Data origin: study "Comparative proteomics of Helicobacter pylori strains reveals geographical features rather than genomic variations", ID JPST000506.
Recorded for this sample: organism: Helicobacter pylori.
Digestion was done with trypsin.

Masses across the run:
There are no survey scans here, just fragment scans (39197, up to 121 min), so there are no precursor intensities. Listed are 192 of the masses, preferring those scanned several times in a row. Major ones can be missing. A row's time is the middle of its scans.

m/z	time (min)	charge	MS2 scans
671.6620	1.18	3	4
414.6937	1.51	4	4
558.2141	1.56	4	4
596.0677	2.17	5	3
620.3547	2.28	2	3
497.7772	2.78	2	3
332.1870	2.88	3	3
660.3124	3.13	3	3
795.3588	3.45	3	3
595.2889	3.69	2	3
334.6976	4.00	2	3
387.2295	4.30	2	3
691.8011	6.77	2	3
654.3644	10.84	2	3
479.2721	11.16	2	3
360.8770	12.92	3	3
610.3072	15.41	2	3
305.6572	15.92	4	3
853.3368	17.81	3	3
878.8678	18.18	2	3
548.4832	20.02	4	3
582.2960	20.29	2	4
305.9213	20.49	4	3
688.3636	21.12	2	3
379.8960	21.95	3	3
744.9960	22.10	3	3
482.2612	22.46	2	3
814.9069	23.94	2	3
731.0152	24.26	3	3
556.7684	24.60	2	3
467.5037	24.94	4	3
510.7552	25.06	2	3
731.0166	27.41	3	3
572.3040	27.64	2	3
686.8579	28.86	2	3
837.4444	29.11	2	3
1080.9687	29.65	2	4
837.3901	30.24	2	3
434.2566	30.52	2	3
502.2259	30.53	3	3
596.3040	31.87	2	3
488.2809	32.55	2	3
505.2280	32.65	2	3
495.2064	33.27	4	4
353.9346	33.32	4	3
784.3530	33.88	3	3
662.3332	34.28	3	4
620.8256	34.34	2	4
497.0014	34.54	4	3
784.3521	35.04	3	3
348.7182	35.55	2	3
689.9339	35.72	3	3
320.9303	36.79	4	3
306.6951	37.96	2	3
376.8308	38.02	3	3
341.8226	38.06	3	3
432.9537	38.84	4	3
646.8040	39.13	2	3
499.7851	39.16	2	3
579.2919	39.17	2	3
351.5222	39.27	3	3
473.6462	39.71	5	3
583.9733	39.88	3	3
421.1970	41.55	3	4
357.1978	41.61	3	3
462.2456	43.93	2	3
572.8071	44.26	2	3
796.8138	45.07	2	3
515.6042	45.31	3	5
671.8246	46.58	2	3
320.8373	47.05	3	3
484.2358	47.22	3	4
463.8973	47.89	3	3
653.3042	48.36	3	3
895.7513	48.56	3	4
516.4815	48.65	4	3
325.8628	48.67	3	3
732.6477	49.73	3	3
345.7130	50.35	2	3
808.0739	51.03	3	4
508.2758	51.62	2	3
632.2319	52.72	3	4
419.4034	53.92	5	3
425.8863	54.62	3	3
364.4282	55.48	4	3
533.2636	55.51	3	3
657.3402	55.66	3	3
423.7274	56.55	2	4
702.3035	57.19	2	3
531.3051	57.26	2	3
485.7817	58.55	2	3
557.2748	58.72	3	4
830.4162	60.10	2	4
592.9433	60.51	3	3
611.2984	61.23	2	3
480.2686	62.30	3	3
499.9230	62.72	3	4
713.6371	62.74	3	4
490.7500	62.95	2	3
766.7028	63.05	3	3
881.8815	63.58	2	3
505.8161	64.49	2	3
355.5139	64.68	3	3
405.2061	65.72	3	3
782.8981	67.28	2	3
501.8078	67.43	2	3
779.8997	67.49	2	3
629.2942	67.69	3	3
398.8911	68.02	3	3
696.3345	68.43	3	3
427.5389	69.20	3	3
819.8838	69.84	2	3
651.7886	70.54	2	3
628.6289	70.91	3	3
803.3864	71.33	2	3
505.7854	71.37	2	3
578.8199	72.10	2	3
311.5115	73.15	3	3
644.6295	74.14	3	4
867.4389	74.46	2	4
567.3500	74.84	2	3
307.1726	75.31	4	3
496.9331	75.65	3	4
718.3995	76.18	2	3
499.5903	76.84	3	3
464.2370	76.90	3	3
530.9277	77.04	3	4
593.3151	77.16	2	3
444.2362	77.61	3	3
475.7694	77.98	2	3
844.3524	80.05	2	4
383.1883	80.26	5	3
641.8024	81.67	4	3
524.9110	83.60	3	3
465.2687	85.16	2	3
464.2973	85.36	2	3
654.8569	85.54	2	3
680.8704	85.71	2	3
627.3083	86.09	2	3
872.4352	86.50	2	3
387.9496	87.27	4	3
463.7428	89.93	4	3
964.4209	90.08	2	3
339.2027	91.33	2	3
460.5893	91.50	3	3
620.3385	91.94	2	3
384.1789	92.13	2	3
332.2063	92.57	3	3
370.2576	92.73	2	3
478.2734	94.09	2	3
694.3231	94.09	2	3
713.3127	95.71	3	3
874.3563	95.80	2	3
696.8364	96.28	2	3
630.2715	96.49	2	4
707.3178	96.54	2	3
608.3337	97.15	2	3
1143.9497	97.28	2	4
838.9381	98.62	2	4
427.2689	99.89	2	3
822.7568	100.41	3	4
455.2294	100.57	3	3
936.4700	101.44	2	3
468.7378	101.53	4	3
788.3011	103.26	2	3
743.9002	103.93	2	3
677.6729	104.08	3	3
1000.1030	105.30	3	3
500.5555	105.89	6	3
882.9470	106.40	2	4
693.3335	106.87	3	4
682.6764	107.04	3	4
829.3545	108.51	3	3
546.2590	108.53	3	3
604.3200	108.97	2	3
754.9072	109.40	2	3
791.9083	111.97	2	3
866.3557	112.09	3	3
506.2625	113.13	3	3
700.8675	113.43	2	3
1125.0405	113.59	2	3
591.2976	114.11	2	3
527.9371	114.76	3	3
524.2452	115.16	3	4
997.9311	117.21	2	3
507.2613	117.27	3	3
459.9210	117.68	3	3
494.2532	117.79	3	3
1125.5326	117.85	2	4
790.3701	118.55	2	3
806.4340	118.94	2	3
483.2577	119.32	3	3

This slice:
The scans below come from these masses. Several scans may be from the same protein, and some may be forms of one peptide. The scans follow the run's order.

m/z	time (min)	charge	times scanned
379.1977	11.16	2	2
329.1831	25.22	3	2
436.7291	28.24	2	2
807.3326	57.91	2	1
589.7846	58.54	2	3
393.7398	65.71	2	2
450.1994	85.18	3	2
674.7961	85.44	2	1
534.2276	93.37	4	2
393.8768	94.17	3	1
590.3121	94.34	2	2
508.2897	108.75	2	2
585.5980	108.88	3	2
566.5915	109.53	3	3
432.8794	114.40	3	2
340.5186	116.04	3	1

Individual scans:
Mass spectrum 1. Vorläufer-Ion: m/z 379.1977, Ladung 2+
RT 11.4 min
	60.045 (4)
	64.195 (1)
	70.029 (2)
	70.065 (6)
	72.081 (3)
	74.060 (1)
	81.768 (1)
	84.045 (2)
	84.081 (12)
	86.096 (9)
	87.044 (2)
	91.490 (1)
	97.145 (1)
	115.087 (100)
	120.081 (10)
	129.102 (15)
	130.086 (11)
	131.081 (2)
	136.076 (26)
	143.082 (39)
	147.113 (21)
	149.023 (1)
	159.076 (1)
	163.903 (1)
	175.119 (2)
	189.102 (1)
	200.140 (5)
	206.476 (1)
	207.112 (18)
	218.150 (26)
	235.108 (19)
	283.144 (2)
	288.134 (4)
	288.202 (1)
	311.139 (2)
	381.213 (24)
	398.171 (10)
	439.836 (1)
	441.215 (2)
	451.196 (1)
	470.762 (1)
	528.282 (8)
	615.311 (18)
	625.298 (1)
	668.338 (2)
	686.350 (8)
Top candidate: AASFYAK (confidence 99%)
Annotation: imm(S) (60.045) | imm(K-NH3) (84.081) | a2+ (115.087) | imm(F) (120.081) | y1-H2O+ (129.102) | y1-NH3+ (130.086) | internal AS-CO (131.081) | imm(Y) (136.076) | b2+ (143.082) | y1+ (147.113) | internal AS (159.076) | y2-H2O+ (200.140) | internal SF-CO (207.112) | y2+ (218.150) | internal SF (235.108) | internal FY-CO (283.144) | internal FY (311.139) | y3+ (381.213) | internal SFY (398.171) | y4+ (528.282) | y5+ (615.311) | y6-H2O+ (668.338) | y6+ (686.350)

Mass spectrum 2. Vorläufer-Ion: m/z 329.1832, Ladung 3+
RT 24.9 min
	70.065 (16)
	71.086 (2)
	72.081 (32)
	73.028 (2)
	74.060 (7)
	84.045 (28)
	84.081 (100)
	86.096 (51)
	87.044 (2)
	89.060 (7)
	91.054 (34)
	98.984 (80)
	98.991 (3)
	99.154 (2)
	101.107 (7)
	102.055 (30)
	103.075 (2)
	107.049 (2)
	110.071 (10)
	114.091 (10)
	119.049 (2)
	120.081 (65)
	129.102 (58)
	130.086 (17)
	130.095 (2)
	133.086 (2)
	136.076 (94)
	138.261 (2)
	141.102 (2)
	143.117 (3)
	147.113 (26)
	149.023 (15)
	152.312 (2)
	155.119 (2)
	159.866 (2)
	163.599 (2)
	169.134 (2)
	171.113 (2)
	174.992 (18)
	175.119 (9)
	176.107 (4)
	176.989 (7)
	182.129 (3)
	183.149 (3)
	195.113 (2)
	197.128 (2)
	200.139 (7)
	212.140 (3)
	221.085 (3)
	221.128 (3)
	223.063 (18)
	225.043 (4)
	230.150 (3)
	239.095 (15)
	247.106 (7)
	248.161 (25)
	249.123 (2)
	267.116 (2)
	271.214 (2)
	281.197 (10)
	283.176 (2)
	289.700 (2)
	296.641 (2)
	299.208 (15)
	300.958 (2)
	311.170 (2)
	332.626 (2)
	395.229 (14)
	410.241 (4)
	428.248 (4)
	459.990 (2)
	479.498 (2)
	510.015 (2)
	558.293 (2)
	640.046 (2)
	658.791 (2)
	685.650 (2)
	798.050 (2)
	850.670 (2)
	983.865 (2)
Top candidate: KAVEYFTK (confidence 99%)
Annotation: imm(V) (72.081) | y1++ (74.060) | imm(E-H2O) (84.045) | imm(K-NH3) (84.081) | a1+ (101.107) | imm(E) (102.055) | imm(F) (120.081) | y1-H2O+ (129.102) | y1-NH3+ (130.086) | imm(Y) (136.076) | b3-H2O++ (141.102) | y1+ (147.113) | b2-H2O+ (182.129) | b2+ (200.139) | y2-H2O+ (230.150) | y2+ (248.161) | a3+ (271.214) | b3-H2O+ (281.197) | b3+ (299.208) | y3+ (395.229) | b4-H2O+ (410.241) | b4+ (428.248) | y4+ (558.293)

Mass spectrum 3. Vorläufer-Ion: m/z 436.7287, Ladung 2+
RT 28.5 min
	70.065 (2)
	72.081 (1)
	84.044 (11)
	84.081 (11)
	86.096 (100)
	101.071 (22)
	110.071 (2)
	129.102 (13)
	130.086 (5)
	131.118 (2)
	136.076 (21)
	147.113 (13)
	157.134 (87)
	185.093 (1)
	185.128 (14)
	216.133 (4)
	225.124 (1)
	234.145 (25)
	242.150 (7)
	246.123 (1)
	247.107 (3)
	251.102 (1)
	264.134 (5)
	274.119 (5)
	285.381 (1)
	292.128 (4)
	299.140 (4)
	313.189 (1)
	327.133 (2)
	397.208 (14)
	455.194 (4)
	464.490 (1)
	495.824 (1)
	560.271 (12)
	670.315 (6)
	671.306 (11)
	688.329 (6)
Top candidate: ALQYYSK (confidence 90%) / AIQYYSK (confidence 5%)
I/L variants: identical fragment masses.
Annotation under the best match: imm(Q-NH3) (84.044) | imm(K-NH3) (84.081) | imm(L/I) (86.096) | imm(Q) (101.071) | y1-H2O+ (129.102) | y1-NH3+ (130.086) | imm(Y) (136.076) | y1+ (147.113) | a2+ (157.134) | b2+ (185.128) | y2-H2O+ (216.133) | y2+ (234.145) | internal LQ (242.150) | internal YS (251.102) | internal QY-CO (264.134) | internal QY (292.128) | internal YY-CO (299.140) | b3+ (313.189) | internal YY (327.133) | y3+ (397.208) | internal QYY (455.194) | y4+ (560.271) | y5-H2O+ (670.315) | y5-NH3+ (671.306) | y5+ (688.329)

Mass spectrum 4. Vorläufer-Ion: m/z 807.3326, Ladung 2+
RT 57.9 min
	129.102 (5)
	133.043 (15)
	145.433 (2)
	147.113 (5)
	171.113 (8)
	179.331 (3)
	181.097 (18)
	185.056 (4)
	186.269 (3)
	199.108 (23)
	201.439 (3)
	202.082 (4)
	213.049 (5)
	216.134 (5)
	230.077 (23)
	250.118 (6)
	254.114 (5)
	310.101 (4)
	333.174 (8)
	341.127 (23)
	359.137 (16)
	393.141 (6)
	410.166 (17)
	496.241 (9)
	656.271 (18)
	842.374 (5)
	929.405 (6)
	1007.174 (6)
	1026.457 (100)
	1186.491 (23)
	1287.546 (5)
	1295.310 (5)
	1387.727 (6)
Top candidate: DNPTC[Carbamidomethyl]PSSVC[Carbamidomethyl]YGEK (confidence 99%)
Annotation: y1-H2O+ (129.102) | imm(C(cam)) (133.043) | y1+ (147.113) | internal PT-CO (171.113) | internal PT-H2O (181.097) | internal PT (199.108) | a2+ (202.082) | b2-NH3+ (213.049) | b2+ (230.077) | b3-NH3+ (310.101) | y3+ (333.174) | internal PTC[Carbamidomethyl]-H2O (341.127) | internal PTC[Carbamidomethyl] (359.137) | b4-H2O+ (410.166) | y4+ (496.241) | y5+ (656.271) | y7+ (842.374) | y8+ (929.405) | y9+ (1026.457) | y10+ (1186.491) | y11+ (1287.546)

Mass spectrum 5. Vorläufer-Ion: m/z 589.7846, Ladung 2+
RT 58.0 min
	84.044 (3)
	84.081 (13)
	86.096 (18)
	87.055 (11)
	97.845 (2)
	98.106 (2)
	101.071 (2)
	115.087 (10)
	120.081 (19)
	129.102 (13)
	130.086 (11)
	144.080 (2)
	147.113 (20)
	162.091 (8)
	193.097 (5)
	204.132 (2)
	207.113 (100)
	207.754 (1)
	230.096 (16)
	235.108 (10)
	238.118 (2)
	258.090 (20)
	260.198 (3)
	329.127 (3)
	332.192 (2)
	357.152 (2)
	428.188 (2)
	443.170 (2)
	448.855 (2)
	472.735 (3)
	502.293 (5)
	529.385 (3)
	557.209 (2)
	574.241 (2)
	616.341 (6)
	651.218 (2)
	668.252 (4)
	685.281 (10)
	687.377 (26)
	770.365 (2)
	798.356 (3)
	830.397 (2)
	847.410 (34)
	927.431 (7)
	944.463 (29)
Top candidate: SFPC[Carbamidomethyl]ANNQIK (confidence 99%)
Annotation: imm(Q-NH3) (84.044) | imm(K-NH3) (84.081) | imm(L/I) (86.096) | imm(N) (87.055) | imm(Q) (101.071) | imm(F) (120.081) | y1-H2O+ (129.102) | y1-NH3+ (130.086) | y1+ (147.113) | a2+ (207.113) | internal PC[Carbamidomethyl]-CO (230.096) | b2+ (235.108) | internal PC[Carbamidomethyl] (258.090) | y2+ (260.198) | internal PC[Carbamidomethyl]A (329.127) | internal NNQ (357.152) | internal ANNQ (428.188) | internal PC[Carbamidomethyl]AN (443.170) | y8++ (472.735) | y4+ (502.293) | y5+ (616.341) | y6+ (687.377) | y7+ (847.410) | y8-NH3+ (927.431) | y8+ (944.463)

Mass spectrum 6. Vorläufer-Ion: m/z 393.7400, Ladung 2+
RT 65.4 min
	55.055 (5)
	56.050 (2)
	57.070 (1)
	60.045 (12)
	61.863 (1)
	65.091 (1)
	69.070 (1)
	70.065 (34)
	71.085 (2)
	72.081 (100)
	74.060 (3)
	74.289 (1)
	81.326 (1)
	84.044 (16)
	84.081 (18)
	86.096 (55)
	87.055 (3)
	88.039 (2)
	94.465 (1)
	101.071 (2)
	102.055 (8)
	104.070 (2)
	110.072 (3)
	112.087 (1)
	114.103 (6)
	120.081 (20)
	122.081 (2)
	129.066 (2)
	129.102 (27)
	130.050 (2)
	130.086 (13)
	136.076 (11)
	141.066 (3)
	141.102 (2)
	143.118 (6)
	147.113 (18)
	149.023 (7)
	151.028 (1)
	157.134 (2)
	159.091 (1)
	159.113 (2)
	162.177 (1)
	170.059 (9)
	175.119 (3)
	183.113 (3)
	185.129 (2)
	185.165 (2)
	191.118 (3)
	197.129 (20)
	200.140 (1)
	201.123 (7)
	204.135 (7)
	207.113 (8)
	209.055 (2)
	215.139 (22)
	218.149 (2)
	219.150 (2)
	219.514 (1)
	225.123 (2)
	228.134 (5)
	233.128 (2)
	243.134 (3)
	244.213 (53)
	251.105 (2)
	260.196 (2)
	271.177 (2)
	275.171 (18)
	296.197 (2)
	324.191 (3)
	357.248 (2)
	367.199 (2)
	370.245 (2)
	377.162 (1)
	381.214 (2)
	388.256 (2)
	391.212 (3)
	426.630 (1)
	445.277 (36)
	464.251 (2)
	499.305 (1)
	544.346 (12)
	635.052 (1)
Top candidate: ELVGLGAK (confidence 99%)
Annotation: imm(V) (72.081) | imm(E-H2O) (84.044) | imm(K-NH3) (84.081) | imm(L/I) (86.096) | internal GA-CO (101.071) | a1+ (102.055) | internal GA (129.066) | y1-H2O+ (129.102) | y1-NH3+ (130.086) | y1+ (147.113) | y2-H2O+ (200.140) | y2-NH3+ (201.123) | a2+ (215.139) | y2+ (218.149) | b2-H2O+ (225.123) | internal GLG (228.134) | b2+ (243.134) | y3+ (275.171) | b3-H2O+ (324.191) | y4-H2O+ (370.245) | b4-H2O+ (381.214) | y4+ (388.256) | y5+ (445.277) | y6+ (544.346)

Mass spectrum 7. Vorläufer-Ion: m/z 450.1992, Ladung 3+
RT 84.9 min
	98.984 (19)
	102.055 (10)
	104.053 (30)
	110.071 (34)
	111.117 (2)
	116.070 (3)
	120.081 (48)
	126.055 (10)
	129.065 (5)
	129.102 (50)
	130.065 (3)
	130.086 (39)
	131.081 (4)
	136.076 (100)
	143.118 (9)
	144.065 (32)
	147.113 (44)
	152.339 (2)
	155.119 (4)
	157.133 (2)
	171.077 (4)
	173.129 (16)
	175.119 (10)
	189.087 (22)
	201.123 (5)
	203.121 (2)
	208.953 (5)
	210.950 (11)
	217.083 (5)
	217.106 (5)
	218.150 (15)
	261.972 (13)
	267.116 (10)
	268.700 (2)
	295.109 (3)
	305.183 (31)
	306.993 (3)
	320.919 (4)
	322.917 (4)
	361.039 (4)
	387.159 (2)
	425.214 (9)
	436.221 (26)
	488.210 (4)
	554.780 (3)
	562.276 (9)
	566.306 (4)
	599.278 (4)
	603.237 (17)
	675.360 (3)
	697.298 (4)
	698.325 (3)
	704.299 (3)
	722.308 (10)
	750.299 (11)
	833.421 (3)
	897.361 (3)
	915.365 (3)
Top candidate: DTDRDFYMSAK (confidence 99%)
Annotation: imm(M) (104.053) | imm(F) (120.081) | y1-H2O+ (129.102) | y1-NH3+ (130.086) | imm(Y) (136.076) | y1+ (147.113) | a2+ (189.087) | y2-NH3+ (201.123) | b2+ (217.083) | y2+ (218.150) | internal YM-CO (267.116) | internal YM (295.109) | y3+ (305.183) | y4+ (436.221) | b4+ (488.210) | y5+ (599.278) | b5+ (603.237) | a6+ (722.308) | b6+ (750.299)

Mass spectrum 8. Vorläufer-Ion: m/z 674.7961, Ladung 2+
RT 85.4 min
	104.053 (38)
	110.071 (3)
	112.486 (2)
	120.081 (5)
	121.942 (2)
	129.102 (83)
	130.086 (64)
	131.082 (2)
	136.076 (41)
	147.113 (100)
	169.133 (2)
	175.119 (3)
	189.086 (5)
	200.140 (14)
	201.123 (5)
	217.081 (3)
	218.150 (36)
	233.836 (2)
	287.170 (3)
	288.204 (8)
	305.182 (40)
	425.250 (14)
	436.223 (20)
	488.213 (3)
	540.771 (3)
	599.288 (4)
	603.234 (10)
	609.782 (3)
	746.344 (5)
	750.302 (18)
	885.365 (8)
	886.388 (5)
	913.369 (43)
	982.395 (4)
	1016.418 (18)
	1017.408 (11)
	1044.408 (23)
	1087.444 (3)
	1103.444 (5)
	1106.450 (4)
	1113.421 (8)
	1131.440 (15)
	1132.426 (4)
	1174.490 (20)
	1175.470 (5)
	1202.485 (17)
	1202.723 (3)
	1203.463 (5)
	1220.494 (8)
Same neutral mass as scan 7, in a different charge state. Recurring here: scan 7's b4+, b5+, b6+, y1+, y2+, y3+, y4+ and y5+.
Top candidate: DTDRDFYMSAK (confidence 99%)
Annotation: imm(M) (104.053) | imm(F) (120.081) | y1-H2O+ (129.102) | y1-NH3+ (130.086) | imm(Y) (136.076) | y1+ (147.113) | a2+ (189.086) | y2-H2O+ (200.140) | y2-NH3+ (201.123) | b2+ (217.081) | y2+ (218.150) | y3-H2O+ (287.170) | y3+ (305.182) | y4+ (436.223) | b4+ (488.213) | y5+ (599.288) | b5+ (603.234) | b6+ (750.302) | b7+ (913.369) | a8+ (1016.418) | b8+ (1044.408) | a9+ (1103.444) | b9-H2O+ (1113.421) | b9+ (1131.440) | a10+ (1174.490) | b10+ (1202.485)

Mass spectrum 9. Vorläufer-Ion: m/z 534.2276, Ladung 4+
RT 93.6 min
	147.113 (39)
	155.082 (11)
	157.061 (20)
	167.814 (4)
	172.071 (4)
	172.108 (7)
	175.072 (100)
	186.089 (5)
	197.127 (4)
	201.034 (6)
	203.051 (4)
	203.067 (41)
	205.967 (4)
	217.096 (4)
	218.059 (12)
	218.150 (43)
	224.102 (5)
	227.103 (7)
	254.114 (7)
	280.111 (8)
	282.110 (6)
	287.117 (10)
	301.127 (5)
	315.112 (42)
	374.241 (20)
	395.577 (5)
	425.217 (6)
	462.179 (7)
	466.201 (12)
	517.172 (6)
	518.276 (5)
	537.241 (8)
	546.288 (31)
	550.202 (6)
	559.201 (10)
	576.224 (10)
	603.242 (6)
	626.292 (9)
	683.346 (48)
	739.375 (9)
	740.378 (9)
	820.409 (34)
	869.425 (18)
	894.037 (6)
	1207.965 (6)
Top candidate: DSPGC[Carbamidomethyl]FNAGNMYHHGDGVAK (confidence 90%)
Annotation: y1+ (147.113) | internal PG (155.082) | internal GN (172.071) | a2+ (175.072) | internal NA (186.089) | b2+ (203.067) | internal GC[Carbamidomethyl] (218.059) | y2+ (218.150) | b3-H2O+ (282.110) | internal YH (301.127) | internal PGC[Carbamidomethyl] (315.112) | y4+ (374.241) | internal PGC[Carbamidomethyl]F (462.179) | b5+ (517.172) | y6+ (546.288) | internal PGC[Carbamidomethyl]FN (576.224) | y7+ (683.346) | y8+ (820.409)

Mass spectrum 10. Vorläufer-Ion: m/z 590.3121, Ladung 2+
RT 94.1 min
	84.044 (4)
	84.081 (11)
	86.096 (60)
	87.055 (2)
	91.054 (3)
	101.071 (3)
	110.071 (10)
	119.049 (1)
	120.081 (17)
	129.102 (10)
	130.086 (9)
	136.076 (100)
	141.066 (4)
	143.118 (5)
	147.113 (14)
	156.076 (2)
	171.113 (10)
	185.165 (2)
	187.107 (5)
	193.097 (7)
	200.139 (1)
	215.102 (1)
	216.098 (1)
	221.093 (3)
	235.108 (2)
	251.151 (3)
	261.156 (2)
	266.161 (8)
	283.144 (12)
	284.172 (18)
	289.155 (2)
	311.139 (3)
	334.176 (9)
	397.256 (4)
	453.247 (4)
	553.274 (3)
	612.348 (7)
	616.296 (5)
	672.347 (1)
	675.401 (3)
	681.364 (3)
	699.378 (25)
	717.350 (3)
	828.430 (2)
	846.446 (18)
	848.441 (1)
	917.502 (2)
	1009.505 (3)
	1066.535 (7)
Top candidate: LGYFSSQIHK (confidence 99%)
Annotation: imm(Q-NH3) (84.044) | imm(K-NH3) (84.081) | imm(L/I) (86.096) | imm(Q) (101.071) | imm(H) (110.071) | imm(F) (120.081) | y1-H2O+ (129.102) | y1-NH3+ (130.086) | imm(Y) (136.076) | a2+ (143.118) | y1+ (147.113) | b2+ (171.113) | internal GY-CO (193.097) | internal SQ (216.098) | internal GY (221.093) | internal FS (235.108) | internal IH (251.151) | y2-H2O+ (266.161) | internal YF-CO (283.144) | y2+ (284.172) | internal YF (311.139) | b3+ (334.176) | y3+ (397.256) | y5+ (612.348) | y6-H2O+ (681.364) | y6+ (699.378) | y7-H2O+ (828.430) | y7+ (846.446) | y8+ (1009.505) | y9+ (1066.535)

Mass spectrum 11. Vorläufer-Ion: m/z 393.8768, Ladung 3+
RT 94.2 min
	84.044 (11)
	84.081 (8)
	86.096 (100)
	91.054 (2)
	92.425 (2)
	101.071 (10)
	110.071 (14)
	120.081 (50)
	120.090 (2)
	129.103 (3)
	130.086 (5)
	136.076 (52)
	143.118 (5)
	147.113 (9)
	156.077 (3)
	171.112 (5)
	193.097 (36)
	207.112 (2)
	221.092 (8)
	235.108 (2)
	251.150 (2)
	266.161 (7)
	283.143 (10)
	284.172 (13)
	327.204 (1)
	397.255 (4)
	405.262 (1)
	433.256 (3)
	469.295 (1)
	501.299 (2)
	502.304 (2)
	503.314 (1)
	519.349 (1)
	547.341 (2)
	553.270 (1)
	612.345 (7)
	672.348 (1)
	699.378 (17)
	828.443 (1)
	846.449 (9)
Same neutral mass as scan 10, in a different charge state and at about the same time. Shared peaks include scan 10's b2+, y1+, y2+, y3+, y5+, y6+ and y7+.
Top candidate: LGYFSSQIHK (confidence 99%)
Annotation: imm(Q-NH3) (84.044) | imm(K-NH3) (84.081) | imm(L/I) (86.096) | imm(Q) (101.071) | imm(H) (110.071) | imm(F) (120.081) | y1-H2O+ (129.103) | y1-NH3+ (130.086) | imm(Y) (136.076) | a2+ (143.118) | y1+ (147.113) | b2+ (171.112) | internal GY-CO (193.097) | internal FS-CO (207.112) | internal GY (221.092) | internal FS (235.108) | internal IH (251.150) | y2-H2O+ (266.161) | y2+ (284.172) | y3+ (397.255) | y5+ (612.345) | y6+ (699.378) | y7-H2O+ (828.443) | y7+ (846.449)

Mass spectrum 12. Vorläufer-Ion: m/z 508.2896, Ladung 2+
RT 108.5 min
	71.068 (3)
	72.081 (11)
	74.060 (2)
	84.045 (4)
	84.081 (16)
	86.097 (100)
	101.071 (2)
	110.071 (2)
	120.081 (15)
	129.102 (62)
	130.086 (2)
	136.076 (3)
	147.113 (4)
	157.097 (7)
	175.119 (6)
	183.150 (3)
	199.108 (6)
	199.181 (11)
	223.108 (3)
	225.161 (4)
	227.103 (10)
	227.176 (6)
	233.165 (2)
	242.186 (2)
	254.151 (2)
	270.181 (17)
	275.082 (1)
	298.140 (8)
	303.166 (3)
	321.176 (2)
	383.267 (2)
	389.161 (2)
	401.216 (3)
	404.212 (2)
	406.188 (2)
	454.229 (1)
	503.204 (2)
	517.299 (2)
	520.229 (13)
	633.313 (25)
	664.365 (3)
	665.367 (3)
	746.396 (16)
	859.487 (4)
Top candidate: GVILINC[Carbamidomethyl]AR (confidence 50%) / GVILLNC[Carbamidomethyl]AR (confidence 50%)
I/L variants: identical fragment masses.
Annotation under the best match: imm(V) (72.081) | imm(L/I) (86.097) | a2+ (129.102) | b2+ (157.097) | y1+ (175.119) | internal IL-CO (199.181) | internal IL (227.176) | a3+ (242.186) | b3+ (270.181) | internal NC[Carbamidomethyl] (275.082) | b4+ (383.267) | y3-NH3+ (389.161) | y3+ (406.188) | y4-NH3+ (503.204) | y4+ (520.229) | y5+ (633.313) | y6+ (746.396) | y7+ (859.487)

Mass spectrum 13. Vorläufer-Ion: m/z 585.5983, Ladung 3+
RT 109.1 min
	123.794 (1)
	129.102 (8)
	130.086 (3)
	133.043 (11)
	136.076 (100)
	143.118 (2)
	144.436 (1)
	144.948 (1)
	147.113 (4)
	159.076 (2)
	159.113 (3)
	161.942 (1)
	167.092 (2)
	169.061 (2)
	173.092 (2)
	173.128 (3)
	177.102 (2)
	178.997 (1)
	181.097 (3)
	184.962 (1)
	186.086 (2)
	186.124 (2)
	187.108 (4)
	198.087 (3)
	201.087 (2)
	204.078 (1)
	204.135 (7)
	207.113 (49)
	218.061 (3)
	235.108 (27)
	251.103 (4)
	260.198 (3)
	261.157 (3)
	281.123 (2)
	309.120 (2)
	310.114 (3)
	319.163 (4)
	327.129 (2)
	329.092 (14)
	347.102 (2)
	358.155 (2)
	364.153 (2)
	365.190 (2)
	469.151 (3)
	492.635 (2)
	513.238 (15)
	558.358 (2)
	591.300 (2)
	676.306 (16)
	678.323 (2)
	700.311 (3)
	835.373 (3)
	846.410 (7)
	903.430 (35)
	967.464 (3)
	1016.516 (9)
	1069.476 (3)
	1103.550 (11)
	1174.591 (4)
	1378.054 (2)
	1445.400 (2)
Top candidate: YAEGC[Carbamidomethyl]ASLGGIYH[Carbamidomethyl]DGK (confidence 75%)
Annotation: y1-H2O+ (129.102) | y1-NH3+ (130.086) | imm(C(cam)) (133.043) | imm(Y) (136.076) | y1+ (147.113) | internal AS (159.076) | internal AE-CO (173.092) | y2-H2O+ (186.124) | y2-NH3+ (187.108) | internal AE (201.087) | y2+ (204.135) | a2+ (207.113) | internal GC[Carbamidomethyl] (218.061) | b2+ (235.108) | internal H[Carbamidomethyl]D (310.114) | y3+ (319.163) | internal EGC[Carbamidomethyl]-H2O (329.092) | internal EGC[Carbamidomethyl] (347.102) | b3+ (364.153) | y4+ (513.238) | y5+ (676.306) | y7+ (846.410) | y8+ (903.430) | y9+ (1016.516) | y10+ (1103.550) | y11+ (1174.591)

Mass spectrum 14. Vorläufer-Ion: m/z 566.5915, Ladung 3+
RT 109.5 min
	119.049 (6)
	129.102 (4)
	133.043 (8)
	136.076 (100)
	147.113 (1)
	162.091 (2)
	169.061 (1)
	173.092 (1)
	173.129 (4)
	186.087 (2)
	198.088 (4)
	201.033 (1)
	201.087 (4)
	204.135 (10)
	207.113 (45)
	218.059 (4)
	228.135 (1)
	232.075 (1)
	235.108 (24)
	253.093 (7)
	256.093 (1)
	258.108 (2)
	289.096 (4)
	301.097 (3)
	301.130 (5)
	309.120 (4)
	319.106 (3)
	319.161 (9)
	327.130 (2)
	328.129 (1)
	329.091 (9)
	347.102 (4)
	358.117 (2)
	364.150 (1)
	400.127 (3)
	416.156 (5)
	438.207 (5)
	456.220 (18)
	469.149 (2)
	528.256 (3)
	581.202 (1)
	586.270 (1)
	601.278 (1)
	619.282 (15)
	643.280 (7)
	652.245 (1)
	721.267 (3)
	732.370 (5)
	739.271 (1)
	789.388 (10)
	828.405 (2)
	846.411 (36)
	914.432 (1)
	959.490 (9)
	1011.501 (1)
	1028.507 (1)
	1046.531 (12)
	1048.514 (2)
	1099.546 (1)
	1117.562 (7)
Top candidate: YAEGC[Carbamidomethyl]ASLGGIYHDGK (confidence 99%)
Annotation: y1-H2O+ (129.102) | imm(C(cam)) (133.043) | imm(Y) (136.076) | y1+ (147.113) | internal AE-CO (173.092) | internal AE (201.087) | y2+ (204.135) | a2+ (207.113) | internal GC[Carbamidomethyl] (218.059) | internal LGG (228.135) | internal C[Carbamidomethyl]A (232.075) | b2+ (235.108) | internal HD (253.093) | internal AEG (258.108) | internal GC[Carbamidomethyl]A (289.096) | internal C[Carbamidomethyl]AS-H2O (301.097) | internal YH (301.130) | internal C[Carbamidomethyl]AS (319.106) | y3+ (319.161) | internal EGC[Carbamidomethyl]-H2O (329.091) | internal EGC[Carbamidomethyl] (347.102) | b3+ (364.150) | internal YHD (416.156) | y4-H2O+ (438.207) | y4+ (456.220) | b5+ (581.202) | y5-H2O+ (601.278) | y5+ (619.282) | b6+ (652.245) | b7-H2O+ (721.267) | y6+ (732.370) | b7+ (739.271) | y7+ (789.388) | y8-H2O+ (828.405) | y8+ (846.411) | y9+ (959.490) | y10-H2O+ (1028.507) | y10+ (1046.531) | y11-H2O+ (1099.546) | y11+ (1117.562)

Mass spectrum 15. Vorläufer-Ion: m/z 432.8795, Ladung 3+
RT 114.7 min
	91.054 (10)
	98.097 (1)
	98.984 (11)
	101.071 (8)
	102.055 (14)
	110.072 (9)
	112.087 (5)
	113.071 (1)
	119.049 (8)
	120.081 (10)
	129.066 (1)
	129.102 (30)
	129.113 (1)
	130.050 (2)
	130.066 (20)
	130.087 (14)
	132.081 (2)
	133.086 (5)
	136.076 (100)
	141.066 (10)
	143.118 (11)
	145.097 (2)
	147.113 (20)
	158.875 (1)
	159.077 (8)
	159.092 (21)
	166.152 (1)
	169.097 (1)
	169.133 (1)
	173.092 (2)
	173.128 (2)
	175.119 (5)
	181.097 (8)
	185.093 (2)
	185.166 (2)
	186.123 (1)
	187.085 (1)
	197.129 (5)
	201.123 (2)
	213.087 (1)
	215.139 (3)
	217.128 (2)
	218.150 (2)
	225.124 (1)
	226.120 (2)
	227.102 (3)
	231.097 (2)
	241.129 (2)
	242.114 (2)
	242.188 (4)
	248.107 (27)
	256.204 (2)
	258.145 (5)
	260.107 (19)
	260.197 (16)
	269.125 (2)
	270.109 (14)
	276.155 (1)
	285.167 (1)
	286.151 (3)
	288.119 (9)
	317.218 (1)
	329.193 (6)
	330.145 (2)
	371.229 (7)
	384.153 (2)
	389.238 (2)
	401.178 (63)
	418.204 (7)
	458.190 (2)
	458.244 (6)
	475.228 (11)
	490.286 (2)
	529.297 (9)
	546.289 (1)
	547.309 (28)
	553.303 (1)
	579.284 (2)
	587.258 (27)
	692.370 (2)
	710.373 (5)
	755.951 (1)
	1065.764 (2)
Top candidate: REDWYGTELK (confidence 99%)
Annotation: imm(E) (102.055) | imm(R-NH3) (112.087) | y1-H2O+ (129.102) | a1+ (129.113) | y1-NH3+ (130.087) | imm(Y) (136.076) | internal GT-H2O (141.066) | y1+ (147.113) | internal GT (159.077) | imm(W) (159.092) | internal TE-H2O (213.087) | internal TE (231.097) | y2-H2O+ (242.188) | y2+ (260.197) | b2-NH3+ (269.125) | internal GTE-H2O (270.109) | b2+ (286.151) | internal GTE (288.119) | y3-H2O+ (371.229) | b3-NH3+ (384.153) | y3+ (389.238) | b3+ (401.178) | y4+ (490.286) | y5-H2O+ (529.297) | y5+ (547.309) | b4+ (587.258) | y6+ (710.373)

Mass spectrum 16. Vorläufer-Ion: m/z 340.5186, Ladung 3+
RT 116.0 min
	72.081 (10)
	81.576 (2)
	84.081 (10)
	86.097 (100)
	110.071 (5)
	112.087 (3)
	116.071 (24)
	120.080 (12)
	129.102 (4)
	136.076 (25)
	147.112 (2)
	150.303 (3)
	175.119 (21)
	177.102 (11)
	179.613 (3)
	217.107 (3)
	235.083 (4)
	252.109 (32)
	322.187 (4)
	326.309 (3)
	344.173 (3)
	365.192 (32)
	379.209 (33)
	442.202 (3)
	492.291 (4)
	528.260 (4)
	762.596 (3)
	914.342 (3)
Top candidate: NHIYLGFR (confidence 99%)
Annotation: imm(L/I) (86.097) | imm(H) (110.071) | imm(R-NH3) (112.087) | imm(F) (120.080) | imm(Y) (136.076) | y1+ (175.119) | b2-NH3+ (235.083) | b2+ (252.109) | y2+ (322.187) | b3+ (365.192) | y3+ (379.209) | y4+ (492.291) | b4+ (528.260)

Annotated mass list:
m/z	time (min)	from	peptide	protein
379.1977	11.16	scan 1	AASFYAK	hcpC
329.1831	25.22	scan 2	KAVEYFTK	hcpC
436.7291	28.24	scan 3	ALQYYSK	hcpC
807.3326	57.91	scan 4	DNPTC[Carbamidomethyl]PSSVC[Carbamidomethyl]YGEK	Outer membrane beta-barrel protein (A0ABD4B4G8)
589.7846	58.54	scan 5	SFPC[Carbamidomethyl]ANNQIK	D-3-phosphoglycerate dehydrogenase (A0A2A6UXH4)
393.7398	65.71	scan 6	ELVGLGAK	hcpC
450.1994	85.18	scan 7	DTDRDFYMSAK	clpP
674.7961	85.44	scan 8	DTDRDFYMSAK	clpP
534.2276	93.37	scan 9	DSPGC[Carbamidomethyl]FNAGNMYHHGDGVAK	a variant or close relative of hcpC
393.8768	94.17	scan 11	LGYFSSQIHK	D-3-phosphoglycerate dehydrogenase (A0A2A6UXH4)
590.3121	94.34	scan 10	LGYFSSQIHK	D-3-phosphoglycerate dehydrogenase (A0A2A6UXH4)
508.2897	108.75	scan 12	GVILINC[Carbamidomethyl]AR (I or L uncertain)	D-3-phosphoglycerate dehydrogenase (A0A2A6UXH4)
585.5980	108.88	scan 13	YAEGC[Carbamidomethyl]ASLGGIYH[Carbamidomethyl]DGK (uncertain)	hcpC, if the peptide is right
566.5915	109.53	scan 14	YAEGC[Carbamidomethyl]ASLGGIYHDGK	hcpC
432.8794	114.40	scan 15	REDWYGTELK	D-3-phosphoglycerate dehydrogenase (A0A2A6UXH4)
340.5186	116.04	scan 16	NHIYLGFR	Outer membrane beta-barrel protein (A0ABD4B4G8)

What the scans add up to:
- Scans 1, 2, 3, 6, 9 and 14: 6 peptides of Putative beta-lactamase HcpC (hcpC, O25728) or of its close relatives. Scan 13 may belong here too.
- Scans 4 and 16: 2 peptides of Outer membrane beta-barrel protein (AM496_07060, A0ABD4B4G8). These scans cover residues 37-44 and 62-75 of its 305 residues.
- Scans 5, 10, 11, 12 and 15: 4 peptides of D-3-phosphoglycerate dehydrogenase (B0X64_05685, A0A2A6UXH4). These scans cover residues 116-125, 132-141, 225-233 and 334-343 of its 524 residues.